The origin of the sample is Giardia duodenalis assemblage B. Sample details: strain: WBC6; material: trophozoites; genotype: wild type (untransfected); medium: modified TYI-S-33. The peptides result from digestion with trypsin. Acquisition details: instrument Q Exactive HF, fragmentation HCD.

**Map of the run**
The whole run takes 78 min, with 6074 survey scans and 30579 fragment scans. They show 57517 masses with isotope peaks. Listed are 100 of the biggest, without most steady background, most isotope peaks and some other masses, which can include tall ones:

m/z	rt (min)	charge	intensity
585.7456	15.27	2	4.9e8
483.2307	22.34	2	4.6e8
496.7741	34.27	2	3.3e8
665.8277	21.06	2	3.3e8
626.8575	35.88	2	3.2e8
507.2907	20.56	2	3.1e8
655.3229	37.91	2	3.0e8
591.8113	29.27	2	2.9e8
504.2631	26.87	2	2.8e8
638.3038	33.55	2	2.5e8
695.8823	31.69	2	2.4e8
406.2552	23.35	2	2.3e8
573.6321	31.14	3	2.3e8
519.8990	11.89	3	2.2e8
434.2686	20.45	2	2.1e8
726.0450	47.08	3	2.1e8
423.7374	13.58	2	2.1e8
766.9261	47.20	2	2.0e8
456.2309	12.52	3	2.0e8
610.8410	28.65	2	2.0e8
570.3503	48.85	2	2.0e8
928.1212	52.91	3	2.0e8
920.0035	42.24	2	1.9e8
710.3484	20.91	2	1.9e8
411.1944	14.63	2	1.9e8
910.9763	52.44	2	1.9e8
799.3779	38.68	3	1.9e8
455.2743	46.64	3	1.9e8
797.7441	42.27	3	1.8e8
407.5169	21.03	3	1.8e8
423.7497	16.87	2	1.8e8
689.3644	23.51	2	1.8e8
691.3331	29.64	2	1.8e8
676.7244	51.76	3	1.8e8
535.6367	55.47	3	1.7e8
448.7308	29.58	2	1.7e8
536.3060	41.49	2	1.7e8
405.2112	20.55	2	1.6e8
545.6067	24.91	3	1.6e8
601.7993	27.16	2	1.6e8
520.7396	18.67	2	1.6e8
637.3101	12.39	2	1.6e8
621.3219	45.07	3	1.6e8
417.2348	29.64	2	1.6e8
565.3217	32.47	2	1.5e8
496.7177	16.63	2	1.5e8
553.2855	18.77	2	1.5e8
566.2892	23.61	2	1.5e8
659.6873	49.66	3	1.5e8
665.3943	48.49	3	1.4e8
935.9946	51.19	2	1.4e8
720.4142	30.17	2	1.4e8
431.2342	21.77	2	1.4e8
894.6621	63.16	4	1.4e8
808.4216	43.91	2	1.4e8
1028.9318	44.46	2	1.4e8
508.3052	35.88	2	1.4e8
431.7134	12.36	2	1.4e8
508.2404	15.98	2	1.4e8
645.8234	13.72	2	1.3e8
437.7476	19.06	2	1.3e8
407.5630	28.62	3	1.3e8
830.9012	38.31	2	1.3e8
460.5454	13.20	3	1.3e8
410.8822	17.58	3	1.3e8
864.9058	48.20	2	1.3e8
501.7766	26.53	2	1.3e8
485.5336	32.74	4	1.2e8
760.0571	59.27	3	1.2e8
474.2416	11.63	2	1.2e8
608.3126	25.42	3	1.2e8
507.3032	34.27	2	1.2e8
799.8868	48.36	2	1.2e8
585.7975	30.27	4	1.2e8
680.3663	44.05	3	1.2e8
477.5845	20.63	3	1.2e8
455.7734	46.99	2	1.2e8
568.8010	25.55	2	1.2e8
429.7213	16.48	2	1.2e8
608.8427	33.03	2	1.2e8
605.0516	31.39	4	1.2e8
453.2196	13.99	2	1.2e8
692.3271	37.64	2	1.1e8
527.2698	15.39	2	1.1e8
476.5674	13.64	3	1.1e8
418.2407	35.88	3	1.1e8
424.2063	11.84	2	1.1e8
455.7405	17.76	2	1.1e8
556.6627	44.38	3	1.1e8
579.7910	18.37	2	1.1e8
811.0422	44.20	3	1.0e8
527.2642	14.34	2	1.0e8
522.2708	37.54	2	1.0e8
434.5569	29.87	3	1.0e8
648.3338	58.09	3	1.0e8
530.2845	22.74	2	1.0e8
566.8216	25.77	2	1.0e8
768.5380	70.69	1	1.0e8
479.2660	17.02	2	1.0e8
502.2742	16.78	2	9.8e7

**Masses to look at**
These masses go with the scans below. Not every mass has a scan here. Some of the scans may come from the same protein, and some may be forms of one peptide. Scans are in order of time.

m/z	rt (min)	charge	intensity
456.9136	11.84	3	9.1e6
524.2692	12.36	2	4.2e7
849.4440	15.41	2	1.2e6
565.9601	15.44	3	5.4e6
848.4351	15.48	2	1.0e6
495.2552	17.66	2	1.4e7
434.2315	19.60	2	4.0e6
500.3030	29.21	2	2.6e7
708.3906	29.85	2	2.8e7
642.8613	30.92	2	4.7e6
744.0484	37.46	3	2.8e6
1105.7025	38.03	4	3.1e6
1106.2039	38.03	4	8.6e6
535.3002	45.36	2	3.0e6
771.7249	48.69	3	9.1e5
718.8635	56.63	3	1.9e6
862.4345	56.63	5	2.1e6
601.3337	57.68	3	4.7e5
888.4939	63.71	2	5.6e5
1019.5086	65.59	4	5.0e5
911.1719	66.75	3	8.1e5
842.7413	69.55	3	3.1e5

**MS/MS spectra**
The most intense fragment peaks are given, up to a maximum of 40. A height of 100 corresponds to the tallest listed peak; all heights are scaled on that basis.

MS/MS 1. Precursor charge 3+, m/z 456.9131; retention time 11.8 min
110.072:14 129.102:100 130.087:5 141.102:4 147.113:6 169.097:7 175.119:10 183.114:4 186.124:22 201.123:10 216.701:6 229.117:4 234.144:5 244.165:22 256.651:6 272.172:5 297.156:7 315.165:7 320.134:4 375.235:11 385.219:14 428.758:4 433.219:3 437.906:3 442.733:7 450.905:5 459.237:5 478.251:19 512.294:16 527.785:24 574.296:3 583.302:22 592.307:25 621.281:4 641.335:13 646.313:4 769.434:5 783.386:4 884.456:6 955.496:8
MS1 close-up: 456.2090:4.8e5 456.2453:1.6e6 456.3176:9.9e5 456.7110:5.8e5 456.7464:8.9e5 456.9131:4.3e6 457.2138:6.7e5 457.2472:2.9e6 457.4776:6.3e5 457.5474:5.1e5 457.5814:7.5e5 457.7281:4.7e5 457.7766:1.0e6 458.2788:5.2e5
Peak labels:
  175.119 y1 +R
  375.235 y3 +SL
  512.294 y4 +H
  256.651 y4++
  641.335 y5 +E
  769.434 y6 +K
  385.219 y6++
  884.456 y7 +D
  442.733 y7++
  955.496 y8 +A
  478.251 y8++
  527.785 y9++ +V
  592.307 y10++ +E
  437.906 y11+++ +K
  186.124 b2 +GK
  315.165 b3 +E
  583.302 y10-H2O++
  169.097 b2-NH3
  297.156 b3-H2O
  450.905 prec-H2O+++
  183.114 int(SL-H2O)
  201.123 int(SL)
  229.117 int(EV)
  110.072 Imm-H
Putative peptide: GKEVADKEHSLR (prob. 99%)

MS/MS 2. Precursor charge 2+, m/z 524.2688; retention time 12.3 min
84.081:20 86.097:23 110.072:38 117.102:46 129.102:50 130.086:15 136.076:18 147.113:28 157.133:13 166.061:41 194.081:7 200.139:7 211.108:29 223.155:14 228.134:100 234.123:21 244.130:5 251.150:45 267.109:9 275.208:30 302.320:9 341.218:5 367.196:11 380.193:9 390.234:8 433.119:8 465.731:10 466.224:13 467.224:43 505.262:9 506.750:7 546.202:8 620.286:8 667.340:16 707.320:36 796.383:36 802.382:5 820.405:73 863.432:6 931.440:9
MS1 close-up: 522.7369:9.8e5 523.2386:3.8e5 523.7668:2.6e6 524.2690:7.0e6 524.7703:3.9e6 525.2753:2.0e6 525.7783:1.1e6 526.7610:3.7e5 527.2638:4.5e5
Peak labels:
  147.113 y1 +K
  275.208 y2 +K
  390.234 y3 +D
  505.262 y4 +D
  620.286 y5 +D
  707.320 y6 +S
  820.405 y7 +I
  228.134 b2 +VQ
  341.218 b3 +I
  129.102 y1-H2O
  130.086 y1-NH3
  244.130 y4-H2O++
  931.440 y8-NH3
  465.731 y8-H2O++
  466.224 y8-NH3++
  211.108 b2-NH3
  200.139 a2
  433.119 int(SDDD)
  84.081 Imm-K-NH3
  86.097 Imm-L/I
Putative peptide: VQISDDDKK (prob. 99%)

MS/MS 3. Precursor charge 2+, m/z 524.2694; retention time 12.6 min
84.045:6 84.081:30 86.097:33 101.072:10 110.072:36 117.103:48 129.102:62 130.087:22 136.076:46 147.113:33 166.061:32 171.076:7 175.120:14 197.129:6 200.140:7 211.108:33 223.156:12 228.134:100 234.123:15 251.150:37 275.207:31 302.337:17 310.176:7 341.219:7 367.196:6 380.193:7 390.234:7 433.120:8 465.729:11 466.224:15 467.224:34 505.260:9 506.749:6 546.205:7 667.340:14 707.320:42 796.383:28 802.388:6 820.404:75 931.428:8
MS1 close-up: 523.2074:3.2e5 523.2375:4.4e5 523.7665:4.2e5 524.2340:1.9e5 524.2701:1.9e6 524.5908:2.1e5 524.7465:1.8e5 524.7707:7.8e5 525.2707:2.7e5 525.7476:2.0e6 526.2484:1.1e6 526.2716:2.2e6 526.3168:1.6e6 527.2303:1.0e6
Same precursor as scan 2 and at about the same time. Shared peaks include that scan's b2, b3, y1, y2, y3, y4, y6 and y7.
Peak labels:
  147.113 y1 +K
  275.207 y2 +K
  390.234 y3 +D
  505.260 y4 +D
  707.320 y6 +SD
  820.404 y7 +I
  228.134 b2 +VQ
  341.219 b3 +I
  129.102 y1-H2O
  130.087 y1-NH3
  802.388 y7-H2O
  931.428 y8-NH3
  465.729 y8-H2O++
  466.224 y8-NH3++
  211.108 b2-NH3
  200.140 a2
  433.120 int(SDDD)
  84.045 Imm-Q-NH3
  84.081 Imm-K-NH3
  86.097 Imm-L/I
  101.072 Imm-Q
Putative peptide: VQISDDDKK (prob. 99%)

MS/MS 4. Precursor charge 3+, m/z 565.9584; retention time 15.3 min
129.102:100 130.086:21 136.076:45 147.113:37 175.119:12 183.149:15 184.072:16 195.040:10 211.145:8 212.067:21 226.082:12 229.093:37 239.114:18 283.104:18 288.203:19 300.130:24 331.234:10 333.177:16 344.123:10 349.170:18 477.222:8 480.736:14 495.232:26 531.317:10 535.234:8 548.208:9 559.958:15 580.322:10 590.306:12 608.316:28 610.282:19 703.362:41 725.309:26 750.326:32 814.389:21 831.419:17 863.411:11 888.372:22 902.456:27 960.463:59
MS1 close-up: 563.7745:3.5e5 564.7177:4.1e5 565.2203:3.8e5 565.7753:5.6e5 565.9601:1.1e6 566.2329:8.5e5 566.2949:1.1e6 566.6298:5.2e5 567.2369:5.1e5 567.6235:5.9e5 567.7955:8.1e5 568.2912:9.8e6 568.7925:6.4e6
Peak labels:
  147.113 y1 +K
  349.170 y3 +SD
  535.234 y5 +AD
  750.326 y7 +SQ
  863.411 y8 +L
  960.463 y9 +P
  480.736 y9++
  239.114 b2 +HT
  495.232 b4 +QQ
  608.316 b5 +I
  129.102 y1-H2O
  130.086 y1-NH3
  477.222 b4-H2O
  590.306 b5-H2O
  580.322 a5
  559.958 prec-H2O+++
Putative peptide: HTQQIKPLSQADSDK (prob. 99%)
Likely co-fragmented peptide: NNAQGDAEALK, charge 2, m/z 565.78; its peaks: b2 229.093, b3 300.130, y3 331.234, y5 531.317, y7 703.362, y8 831.419, y9 902.456

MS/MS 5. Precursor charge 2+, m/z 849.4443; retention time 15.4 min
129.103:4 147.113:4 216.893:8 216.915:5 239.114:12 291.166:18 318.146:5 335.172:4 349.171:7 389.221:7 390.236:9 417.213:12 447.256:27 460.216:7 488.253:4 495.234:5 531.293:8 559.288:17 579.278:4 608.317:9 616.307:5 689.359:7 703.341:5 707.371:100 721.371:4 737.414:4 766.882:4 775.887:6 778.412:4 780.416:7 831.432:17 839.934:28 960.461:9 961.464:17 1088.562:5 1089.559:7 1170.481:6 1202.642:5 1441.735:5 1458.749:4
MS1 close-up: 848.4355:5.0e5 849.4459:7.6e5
Peak labels:
  147.113 y1 +K
  349.171 y3 +SD
  960.461 y9
  1088.562 y10 +K
  239.114 b2 +HT
  495.234 b4 +QQ
  608.317 b5 +I
  129.103 y1-H2O
  766.882 b14-NH3++
  839.934 prec-NH3++
  961.464 y9 isotope
  1089.559 y10 isotope
Putative peptide: HTQQIKPLSQADSDK isolated at M+2 (prob. 45%); HTQQIKPLSQ[Deamidated]ADSDK isolated at M+1 (prob. 40%); another sequence or form (prob. 15%)
The 1 Da shift has two readings: isotope or deamidation.

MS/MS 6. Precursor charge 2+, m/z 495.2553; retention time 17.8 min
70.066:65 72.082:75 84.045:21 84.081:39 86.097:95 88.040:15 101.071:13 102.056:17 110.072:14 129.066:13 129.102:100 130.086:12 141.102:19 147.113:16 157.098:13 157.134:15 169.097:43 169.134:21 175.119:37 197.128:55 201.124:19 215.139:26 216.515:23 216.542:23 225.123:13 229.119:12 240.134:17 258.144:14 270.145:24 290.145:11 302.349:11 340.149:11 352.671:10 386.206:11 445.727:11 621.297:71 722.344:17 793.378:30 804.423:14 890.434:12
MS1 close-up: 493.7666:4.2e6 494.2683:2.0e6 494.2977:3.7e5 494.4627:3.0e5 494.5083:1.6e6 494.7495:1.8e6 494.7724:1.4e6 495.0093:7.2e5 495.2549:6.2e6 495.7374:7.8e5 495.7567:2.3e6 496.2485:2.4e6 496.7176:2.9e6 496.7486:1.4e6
Peak labels:
  175.119 y1 +R
  621.297 y5
  722.344 y6 +T
  793.378 y7 +A
  890.434 y8 +P
  445.727 y8++
  197.128 b2 +VP
  352.671 y6-H2O++
  169.134 a2
  270.145 int(PAT)
  70.066 Imm-P
  72.082 Imm-V
  84.045 Imm-E-H2O
  102.056 Imm-E
Putative peptide: VPATPGYER (prob. 99%)

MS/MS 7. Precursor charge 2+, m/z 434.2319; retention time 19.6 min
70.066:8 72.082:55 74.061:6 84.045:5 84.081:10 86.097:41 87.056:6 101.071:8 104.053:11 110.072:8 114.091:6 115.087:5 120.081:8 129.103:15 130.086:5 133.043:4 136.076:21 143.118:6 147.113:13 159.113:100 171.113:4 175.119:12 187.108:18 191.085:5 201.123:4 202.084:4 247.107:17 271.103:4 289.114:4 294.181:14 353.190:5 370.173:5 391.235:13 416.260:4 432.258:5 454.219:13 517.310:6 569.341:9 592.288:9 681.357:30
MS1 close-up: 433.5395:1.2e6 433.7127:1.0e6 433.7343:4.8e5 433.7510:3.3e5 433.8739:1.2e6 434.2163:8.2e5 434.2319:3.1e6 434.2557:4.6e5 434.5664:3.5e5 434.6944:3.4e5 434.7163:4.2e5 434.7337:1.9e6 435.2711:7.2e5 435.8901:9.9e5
Peak labels:
  147.113 y1 +K
  294.181 y2 +F
  681.357 y6
  187.108 b2 +SV
  129.103 y1-H2O
  130.086 y1-NH3
  370.173 b4-H2O
  159.113 a2
  202.084 int(SN)
  271.103 int(SNS-H2O)
  289.114 int(SNS)
  72.082 Imm-V
  84.081 Imm-K-NH3
  87.056 Imm-N
  120.081 Imm-F
Putative peptide: SVSNSVFK (prob. 90%)

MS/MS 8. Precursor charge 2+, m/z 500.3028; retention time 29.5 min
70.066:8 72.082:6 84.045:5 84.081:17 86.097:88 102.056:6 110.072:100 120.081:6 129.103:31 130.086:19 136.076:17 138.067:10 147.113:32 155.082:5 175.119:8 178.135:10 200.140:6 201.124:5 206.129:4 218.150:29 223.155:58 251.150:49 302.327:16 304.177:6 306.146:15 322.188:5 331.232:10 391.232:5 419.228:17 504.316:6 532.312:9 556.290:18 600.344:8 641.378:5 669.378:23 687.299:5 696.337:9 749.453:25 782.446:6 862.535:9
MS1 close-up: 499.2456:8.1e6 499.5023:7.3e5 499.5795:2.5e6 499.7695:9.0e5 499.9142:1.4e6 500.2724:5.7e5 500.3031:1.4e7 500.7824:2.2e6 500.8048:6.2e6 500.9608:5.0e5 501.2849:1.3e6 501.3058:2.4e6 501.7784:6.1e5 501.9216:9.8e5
Peak labels:
  147.113 y1 +K
  218.150 y2 +A
  331.232 y3 +L
  749.453 y7
  862.535 y8 +L
  251.150 b2 +HL
  322.188 b3 +A
  556.290 b5 +AY
  669.378 b6 +L
  782.446 b7 +L
  129.103 y1-H2O
  130.086 y1-NH3
  200.140 y2-H2O
  201.124 y2-NH3
  304.177 b3-H2O
  223.155 a2
  641.378 a6
  306.146 int(AAY)
  419.228 int(LAAY)
  84.081 Imm-K-NH3
  86.097 Imm-L/I
  110.072 Imm-H
  136.076 Imm-Y
Putative peptide: HLAAYLLAK (prob. 99%)

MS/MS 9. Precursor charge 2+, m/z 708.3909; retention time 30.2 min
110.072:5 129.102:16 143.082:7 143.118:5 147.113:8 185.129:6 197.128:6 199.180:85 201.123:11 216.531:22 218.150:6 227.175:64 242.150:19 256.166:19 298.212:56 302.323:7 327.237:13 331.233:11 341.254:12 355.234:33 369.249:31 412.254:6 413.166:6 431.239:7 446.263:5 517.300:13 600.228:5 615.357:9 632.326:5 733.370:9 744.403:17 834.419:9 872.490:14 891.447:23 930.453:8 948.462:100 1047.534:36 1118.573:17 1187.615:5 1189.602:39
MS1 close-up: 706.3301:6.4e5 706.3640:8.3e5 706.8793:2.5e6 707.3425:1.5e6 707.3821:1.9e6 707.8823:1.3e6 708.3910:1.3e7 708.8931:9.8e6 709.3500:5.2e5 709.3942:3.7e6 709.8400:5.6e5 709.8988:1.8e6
Peak labels:
  147.113 y1 +K
  218.150 y2 +A
  331.233 y3 +L
  446.263 y4 +D
  517.300 y5 +A
  632.326 y6 +D
  733.370 y7 +T
  834.419 y8 +T
  891.447 y9 +G
  948.462 y10 +G
  1047.534 y11 +V
  1118.573 y12 +A
  1189.602 y13 +A
  227.175 b2 +II
  298.212 b3 +A
  369.249 b4 +A
  129.102 y1-H2O
  201.123 y2-NH3
  930.453 y10-H2O
  199.180 a2
  341.254 a4
  143.082 int(AA)
  185.129 int(IA)
  242.150 int(AAV)
  256.166 int(IAA)
  355.234 int(IAAV)
Putative peptide: IIAAVGGTTDADLAK (prob. 99%)

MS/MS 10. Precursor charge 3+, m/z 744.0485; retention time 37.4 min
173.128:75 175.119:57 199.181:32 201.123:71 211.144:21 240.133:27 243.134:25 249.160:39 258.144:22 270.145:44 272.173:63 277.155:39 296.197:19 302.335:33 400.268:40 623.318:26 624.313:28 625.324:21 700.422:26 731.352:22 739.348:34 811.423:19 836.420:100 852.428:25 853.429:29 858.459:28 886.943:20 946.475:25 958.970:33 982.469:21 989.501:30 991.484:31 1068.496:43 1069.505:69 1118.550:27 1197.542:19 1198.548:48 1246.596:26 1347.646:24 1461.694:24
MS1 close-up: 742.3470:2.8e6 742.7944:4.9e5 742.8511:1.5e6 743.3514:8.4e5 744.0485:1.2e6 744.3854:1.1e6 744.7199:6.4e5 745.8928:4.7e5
Peak labels:
  175.119 y1 +R
  272.173 y2 +P
  400.268 y3 +K
  858.459 y7
  989.501 y8 +M
  1118.550 y9 +E
  1246.596 y10 +Q
  1347.646 y11 +T
  1461.694 y12 +N
  731.352 y12++
  836.420 y14++ +PL
  886.943 y15++ +T
  958.970 y17++ +GS
  201.123 b2 +IS
  296.197 b3-H2O
  173.128 a2
  211.144 int(PL)
  240.133 int(SLG-H2O)
  258.144 int(SLG)
Putative peptide: ISLGSTPLNTQEMC[Carbamidomethyl]AQVKPR (prob. 99%)

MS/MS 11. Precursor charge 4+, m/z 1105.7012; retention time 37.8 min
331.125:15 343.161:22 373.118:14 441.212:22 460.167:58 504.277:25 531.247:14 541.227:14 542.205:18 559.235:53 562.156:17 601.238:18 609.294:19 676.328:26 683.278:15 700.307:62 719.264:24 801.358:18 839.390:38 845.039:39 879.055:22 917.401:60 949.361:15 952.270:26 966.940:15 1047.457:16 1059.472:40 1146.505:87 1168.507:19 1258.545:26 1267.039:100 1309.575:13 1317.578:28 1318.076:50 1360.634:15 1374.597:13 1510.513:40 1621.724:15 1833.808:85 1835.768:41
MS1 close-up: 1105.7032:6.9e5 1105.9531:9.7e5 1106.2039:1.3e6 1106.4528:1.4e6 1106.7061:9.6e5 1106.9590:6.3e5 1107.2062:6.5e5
Peak labels:
  504.277 y4
  676.328 y6 +GD
  839.390 y7 +Y
  1059.472 y9 +GY
  1146.505 y10 +S
  1360.634 y12 +TI
  1621.724 y14 +C[Carbamidomethyl]T
  1833.808 y16 +PD
  917.401 y16++
  966.940 y17++ +V
  1267.039 y22++
  845.039 y22+++
  1317.578 y23++ +T
  331.125 b3 +TDN
  460.167 b4 +E
  559.235 b5 +V
  719.264 b6 +C[Carbamidomethyl]
  949.361 b8 +TE
  1510.513 b13
  1258.545 y22-NH3++
  541.227 b5-H2O
  542.205 b5-NH3
  343.161 int(NEV)
  373.118 int(PDC[Carbamidomethyl])
  441.212 int(PTNQ)
  601.238 int(PTNQC[Carbamidomethyl])
  700.307 int(PTNQC[Carbamidomethyl]V)
  1318.076 y23++ isotope
Putative peptide: TDNEVC[Carbamidomethyl]TEC[Carbamidomethyl]NDGDYLTPTNQC[Carbamidomethyl]VPDC[Carbamidomethyl]TTISGYYGDNDKK (prob. 90%)

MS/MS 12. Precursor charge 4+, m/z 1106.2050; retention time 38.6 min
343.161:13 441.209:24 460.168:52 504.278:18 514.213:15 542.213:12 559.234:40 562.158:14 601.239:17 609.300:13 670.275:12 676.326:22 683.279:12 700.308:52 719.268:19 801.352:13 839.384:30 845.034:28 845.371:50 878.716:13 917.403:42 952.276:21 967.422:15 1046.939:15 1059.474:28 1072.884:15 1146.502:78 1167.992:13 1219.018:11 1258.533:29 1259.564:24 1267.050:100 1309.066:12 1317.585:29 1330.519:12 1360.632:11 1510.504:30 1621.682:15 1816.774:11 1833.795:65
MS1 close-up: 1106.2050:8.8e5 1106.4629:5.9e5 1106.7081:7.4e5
Peak labels:
  504.278 y4
  676.326 y6 +GD
  839.384 y7 +Y
  1059.474 y9 +GY
  1146.502 y10 +S
  1360.632 y12 +TI
  1833.795 y16
  917.403 y16++
  1046.939 y18++ +C[Carbamidomethyl]V
  1167.992 y20++ +NQ
  1267.050 y22++ +PT
  845.034 y22+++
  1317.585 y23++ +T
  878.716 y23+++
  460.168 b4
  559.234 b5 +V
  719.268 b6 +C[Carbamidomethyl]
  1510.504 b13
  1816.774 y16-NH3
  1258.533 y22-NH3++
  1309.066 y23-NH3++
  542.213 b5-NH3
  343.161 int(NEV)
  441.209 int(PTNQ)
  601.239 int(PTNQC[Carbamidomethyl])
  700.308 int(PTNQC[Carbamidomethyl]V)
  845.371 y22+++ isotope
Putative peptide: TDNEVC[Carbamidomethyl]TEC[Carbamidomethyl]NDGDYLTPTNQC[Carbamidomethyl]VPDC[Carbamidomethyl]TTISGYYGDNDKK isolated at M+2 (prob. 90%)

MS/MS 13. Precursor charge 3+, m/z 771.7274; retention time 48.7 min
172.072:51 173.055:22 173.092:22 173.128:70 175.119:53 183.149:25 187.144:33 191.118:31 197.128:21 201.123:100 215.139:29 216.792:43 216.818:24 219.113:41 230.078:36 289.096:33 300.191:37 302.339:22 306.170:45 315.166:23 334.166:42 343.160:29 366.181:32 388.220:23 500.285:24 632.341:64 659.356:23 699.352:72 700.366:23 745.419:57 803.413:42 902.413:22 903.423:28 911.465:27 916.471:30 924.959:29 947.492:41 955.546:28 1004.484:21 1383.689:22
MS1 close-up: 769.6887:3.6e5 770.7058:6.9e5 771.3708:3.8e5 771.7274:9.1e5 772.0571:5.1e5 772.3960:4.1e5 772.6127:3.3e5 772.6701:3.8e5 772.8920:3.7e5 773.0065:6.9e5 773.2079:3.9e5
Peak labels:
  175.119 y1 +R
  659.356 y5
  924.959 y17++
  219.113 b2 +AF
  366.181 b3 +F
  911.465 b18-NH3++
  191.118 a2
Putative peptide: AFFVGAVGKDTFGDEILAHYR (prob. 75%); another sequence or form (prob. 25%)

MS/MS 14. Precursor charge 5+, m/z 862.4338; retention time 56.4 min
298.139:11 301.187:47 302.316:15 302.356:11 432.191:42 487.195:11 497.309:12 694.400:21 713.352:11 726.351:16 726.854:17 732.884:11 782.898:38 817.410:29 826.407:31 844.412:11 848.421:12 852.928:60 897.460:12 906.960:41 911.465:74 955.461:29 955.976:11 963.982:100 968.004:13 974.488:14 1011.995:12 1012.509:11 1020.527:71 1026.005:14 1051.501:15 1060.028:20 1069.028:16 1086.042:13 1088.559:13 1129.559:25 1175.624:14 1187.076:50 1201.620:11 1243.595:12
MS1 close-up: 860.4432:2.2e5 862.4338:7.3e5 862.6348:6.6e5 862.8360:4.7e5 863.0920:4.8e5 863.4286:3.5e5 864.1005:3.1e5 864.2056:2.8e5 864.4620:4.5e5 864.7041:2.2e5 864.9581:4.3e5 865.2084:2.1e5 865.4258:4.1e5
Peak labels:
  732.884 y13++
  906.960 y16++ +SNF
  963.982 y17++ +N
  1020.527 y18++ +L
  1086.042 y19++ +M
  1129.559 y20++ +S
  1187.076 y21++ +D
  1243.595 y22++ +I
  694.400 b7
  726.351 b14++
  782.898 b15++ +L
  826.407 b16++ +S
  911.465 b18++ +AV
  968.004 b19++ +I
  1069.028 b21++ +DS
  955.461 y17-NH3++
  1011.995 y18-NH3++
  817.410 b16-H2O++
  852.928 b17-H2O++
  1060.028 b21-H2O++
  726.854 b14++ isotope
Putative peptide: QGARPAIPAHYSSDLSAVIDSMLNSNFNSRPSAAELLNHR isolated at M+1 (prob. 90%)

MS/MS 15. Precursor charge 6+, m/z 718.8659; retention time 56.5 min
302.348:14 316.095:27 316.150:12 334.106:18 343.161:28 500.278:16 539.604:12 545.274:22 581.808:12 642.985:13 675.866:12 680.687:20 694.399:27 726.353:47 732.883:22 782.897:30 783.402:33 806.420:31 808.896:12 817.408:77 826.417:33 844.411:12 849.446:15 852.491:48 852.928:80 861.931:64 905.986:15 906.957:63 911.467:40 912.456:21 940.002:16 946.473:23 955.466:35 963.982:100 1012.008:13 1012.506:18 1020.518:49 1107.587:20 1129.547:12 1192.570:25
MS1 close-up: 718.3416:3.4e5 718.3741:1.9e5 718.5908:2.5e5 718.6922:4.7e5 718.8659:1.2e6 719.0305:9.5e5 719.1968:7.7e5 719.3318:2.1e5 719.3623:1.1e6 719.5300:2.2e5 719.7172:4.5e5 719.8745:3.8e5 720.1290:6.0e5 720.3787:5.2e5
Peak labels:
  1107.587 y10
  675.866 y12++ +SR
  732.883 y13++ +N
  806.420 y14++ +F
  906.957 y16++ +SN
  963.982 y17++ +N
  642.985 y17+++
  1020.518 y18++ +L
  680.687 y18+++
  1129.547 y20++ +SM
  694.399 b7
  500.278 b10++ +PAH
  581.808 b11++ +Y
  726.353 b14++ +SSD
  782.897 b15++ +L
  826.417 b16++ +S
  861.931 b17++ +A
  911.467 b18++ +V
  955.466 y17-NH3++
  1012.008 y18-NH3++
  817.408 b16-H2O++
  852.928 b17-H2O++
  316.095 int(DSM-H2O)
  316.150 int(SDL)
  334.106 int(DSM)
  783.402 b15++ isotope
  1012.506 y18-NH3++ isotope
Putative peptide: QGARPAIPAHYSSDLSAVIDSMLNSNFNSRPSAAELLNHR isolated at M+1 (prob. 90%)

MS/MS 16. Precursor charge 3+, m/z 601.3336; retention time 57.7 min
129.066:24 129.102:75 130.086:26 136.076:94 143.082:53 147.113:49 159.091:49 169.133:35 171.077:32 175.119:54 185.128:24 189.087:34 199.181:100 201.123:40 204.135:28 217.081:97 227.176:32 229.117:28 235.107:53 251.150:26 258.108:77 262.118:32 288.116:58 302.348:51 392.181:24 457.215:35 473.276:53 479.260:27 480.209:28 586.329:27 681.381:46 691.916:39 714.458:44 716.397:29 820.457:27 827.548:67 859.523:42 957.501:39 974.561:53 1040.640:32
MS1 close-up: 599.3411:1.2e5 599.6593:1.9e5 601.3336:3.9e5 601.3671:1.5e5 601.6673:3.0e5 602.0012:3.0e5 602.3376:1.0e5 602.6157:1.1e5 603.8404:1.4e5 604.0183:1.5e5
Peak labels:
  147.113 y1 +K
  204.135 y2 +G
  473.276 y5 +PAT
  820.457 y8 +SFL
  957.501 y9 +H
  479.260 y9++
  716.397 y13++
  143.082 b2 +AA
  258.108 b3 +D
  129.102 y1-H2O
  130.086 y1-NH3
  392.181 int(DLY)
  136.076 Imm-Y
Putative peptide: AADLYVVLHSFLPATGK (prob. 99%)

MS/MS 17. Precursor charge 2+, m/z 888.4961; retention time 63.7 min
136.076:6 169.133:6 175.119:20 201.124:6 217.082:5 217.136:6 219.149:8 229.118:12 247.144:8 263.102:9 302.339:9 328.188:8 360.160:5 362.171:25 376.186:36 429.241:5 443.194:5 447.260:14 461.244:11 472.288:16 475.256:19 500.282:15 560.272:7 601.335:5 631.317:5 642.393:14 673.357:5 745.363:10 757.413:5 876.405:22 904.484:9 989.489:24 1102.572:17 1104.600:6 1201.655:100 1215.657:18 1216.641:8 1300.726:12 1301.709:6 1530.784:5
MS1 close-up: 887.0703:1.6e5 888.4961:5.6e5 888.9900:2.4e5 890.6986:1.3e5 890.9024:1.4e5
Peak labels:
  175.119 y1 +R
  472.288 y4 +PSL
  642.393 y6 +AV
  757.413 y7 +D
  904.484 y8 +F
  1104.600 y10 +SL
  1201.655 y11 +P
  601.335 y11++
  1300.726 y12 +V
  229.118 b2 +ID
  376.186 b3 +F
  475.256 b4 +V
  500.282 y9-H2O++
  201.124 a2
  447.260 a4
  219.149 int(FV-CO)
  247.144 int(FV)
  263.102 int(DF)
  362.171 int(DFV)
  560.272 int(PSLFD)
Putative peptide: IDFVVPSLFDAVPSLR isolated at M+1 (prob. 99%)

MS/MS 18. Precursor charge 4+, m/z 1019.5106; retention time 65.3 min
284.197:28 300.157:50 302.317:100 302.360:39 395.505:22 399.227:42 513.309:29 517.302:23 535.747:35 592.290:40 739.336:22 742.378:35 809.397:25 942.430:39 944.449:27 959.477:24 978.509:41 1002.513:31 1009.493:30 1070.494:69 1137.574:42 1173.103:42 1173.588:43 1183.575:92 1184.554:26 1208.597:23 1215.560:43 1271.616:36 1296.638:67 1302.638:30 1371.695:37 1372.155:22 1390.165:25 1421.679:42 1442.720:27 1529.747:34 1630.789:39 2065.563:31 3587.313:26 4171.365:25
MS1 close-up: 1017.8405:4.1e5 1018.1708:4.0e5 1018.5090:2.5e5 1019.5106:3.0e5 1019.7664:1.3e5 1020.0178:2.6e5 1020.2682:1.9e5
Peak labels:
  517.302 y4
  1371.695 y12
  1442.720 y13 +A
  1529.747 y14 +S
  1630.789 y15 +T
  1137.574 y22++
  1173.103 y23++ +A
  1302.638 y26++ +STA
  942.430 b9
  1070.494 b10 +Q
  535.747 b10++
  1183.575 b11 +L
  592.290 b11++
  1296.638 b12 +I
  944.449 b19++
  809.397 b8-H2O
  300.157 int(EVA)
  399.227 int(VEVA)
Putative peptide: SSRPDGNIDQLISSSTAASGITTALTSATHMSVEVAEQLK isolated at M+1 (prob. 90%)

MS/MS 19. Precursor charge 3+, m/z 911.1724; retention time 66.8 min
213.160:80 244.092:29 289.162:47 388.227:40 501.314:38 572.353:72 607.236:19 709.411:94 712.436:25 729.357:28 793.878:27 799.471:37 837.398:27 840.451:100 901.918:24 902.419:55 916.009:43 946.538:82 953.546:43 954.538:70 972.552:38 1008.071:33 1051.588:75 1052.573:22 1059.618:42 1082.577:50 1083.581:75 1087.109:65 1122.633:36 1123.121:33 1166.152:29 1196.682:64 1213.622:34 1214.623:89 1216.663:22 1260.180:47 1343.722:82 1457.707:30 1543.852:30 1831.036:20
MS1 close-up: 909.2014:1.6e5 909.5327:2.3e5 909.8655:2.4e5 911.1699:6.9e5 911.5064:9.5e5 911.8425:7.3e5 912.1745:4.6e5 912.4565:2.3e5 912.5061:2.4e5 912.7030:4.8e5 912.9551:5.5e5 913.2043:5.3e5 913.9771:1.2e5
Peak labels:
  712.436 y6
  799.471 y7 +S
  946.538 y8 +F
  1059.618 y9 +I
  1196.682 y10 +H
  1543.852 y13 +SIF
  916.009 y16++ +SSL
  972.552 y17++ +I
  1008.071 y18++ +A
  1051.588 y19++ +S
  1087.109 y20++ +A
  1122.633 y21++ +A
  1216.663 y23++ +TS
  1260.180 y24++ +S
  840.451 y24+++
  213.160 b2 +VL
Putative peptide: VLSTSAASAISSLSIFHIFSPVELVR (prob. 99%)

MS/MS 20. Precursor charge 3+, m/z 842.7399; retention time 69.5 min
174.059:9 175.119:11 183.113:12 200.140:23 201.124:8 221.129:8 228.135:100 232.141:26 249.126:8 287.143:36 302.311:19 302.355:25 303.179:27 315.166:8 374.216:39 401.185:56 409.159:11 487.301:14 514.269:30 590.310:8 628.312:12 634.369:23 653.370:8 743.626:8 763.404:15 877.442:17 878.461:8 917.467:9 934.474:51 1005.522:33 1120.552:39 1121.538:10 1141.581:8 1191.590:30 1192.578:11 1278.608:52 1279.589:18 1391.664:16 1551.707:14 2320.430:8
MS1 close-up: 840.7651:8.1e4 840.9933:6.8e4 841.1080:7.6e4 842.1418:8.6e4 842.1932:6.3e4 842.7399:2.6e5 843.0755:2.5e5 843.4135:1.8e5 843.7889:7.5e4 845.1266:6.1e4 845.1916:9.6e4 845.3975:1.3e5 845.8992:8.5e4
Peak labels:
  175.119 y1 +R
  232.141 y2 +G
  303.179 y3 +A
  374.216 y4 +A
  487.301 y5 +L
  634.369 y6 +F
  763.404 y7 +E
  877.442 y8 +N
  934.474 y9 +G
  1005.522 y10 +A
  1120.552 y11 +D
  1191.590 y12 +A
  1278.608 y13 +S
  1551.707 y15 +C[Carbamidomethyl]L
  174.059 b1 +[Acetyl]-M
  287.143 b2 +L
  401.185 b3 +N
  514.269 b4 +I
  628.312 b6 +GG
  183.113 int(LS-H2O)
  200.140 int(LN-CO)
  201.124 int(LS)
  221.129 int(FT-CO)
  228.135 int(LN)
  249.126 int(FT)
Putative peptide: [Acetyl]-MLNIGGVFTC[Carbamidomethyl]LSADAGNEFLAAGR (prob. 99%)

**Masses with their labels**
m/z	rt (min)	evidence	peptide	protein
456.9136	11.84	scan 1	GKEVADKEHSLR	-
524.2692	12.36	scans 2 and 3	VQISDDDKK	-
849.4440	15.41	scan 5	HTQQIKPLSQADSDK isolated at M+2 (uncertain)	-
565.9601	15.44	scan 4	HTQQIKPLSQADSDK	-
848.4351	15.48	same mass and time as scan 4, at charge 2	HTQQIKPLSQADSDK	-
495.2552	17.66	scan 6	VPATPGYER	-
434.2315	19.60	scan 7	SVSNSVFK	-
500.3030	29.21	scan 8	HLAAYLLAK	LSU ribosomal protein L12AE (A0A132NPI5)
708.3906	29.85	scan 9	IIAAVGGTTDADLAK	LSU ribosomal protein L12AE (A0A132NPI5)
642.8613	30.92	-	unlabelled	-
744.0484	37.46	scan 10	ISLGSTPLNTQEMC[Carbamidomethyl]AQVKPR	-
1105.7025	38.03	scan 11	TDNEVC[Carbamidomethyl]TEC[Carbamidomethyl]NDGDYLTPTNQC[Carbamidomethyl]VPDC[Carbamidomethyl]TTISGYYGDNDKK	-
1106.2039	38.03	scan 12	TDNEVC[Carbamidomethyl]TEC[Carbamidomethyl]NDGDYLTPTNQC[Carbamidomethyl]VPDC[Carbamidomethyl]TTISGYYGDNDKK isolated at M+2	-
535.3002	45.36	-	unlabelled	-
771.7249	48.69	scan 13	AFFVGAVGKDTFGDEILAHYR (uncertain)	-
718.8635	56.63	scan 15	QGARPAIPAHYSSDLSAVIDSMLNSNFNSRPSAAELLNHR isolated at M+1	-
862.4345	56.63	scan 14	QGARPAIPAHYSSDLSAVIDSMLNSNFNSRPSAAELLNHR isolated at M+1	-
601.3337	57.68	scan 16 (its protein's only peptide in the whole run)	AADLYVVLHSFLPATGK	Protein required for cell viability (A0A132NSM7) (rests on one peptide)
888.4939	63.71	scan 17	IDFVVPSLFDAVPSLR isolated at M+1	-
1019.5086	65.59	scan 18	SSRPDGNIDQLISSSTAASGITTALTSATHMSVEVAEQLK isolated at M+1	-
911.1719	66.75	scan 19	VLSTSAASAISSLSIFHIFSPVELVR	-
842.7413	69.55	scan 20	[Acetyl]-MLNIGGVFTC[Carbamidomethyl]LSADAGNEFLAAGR	-

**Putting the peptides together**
- Scans 8 and 9: 2 peptides of LSU ribosomal protein L12AE (QR46_4038, A0A132NPI5). These scans cover residues 3-11 and 26-40 of its 114 residues.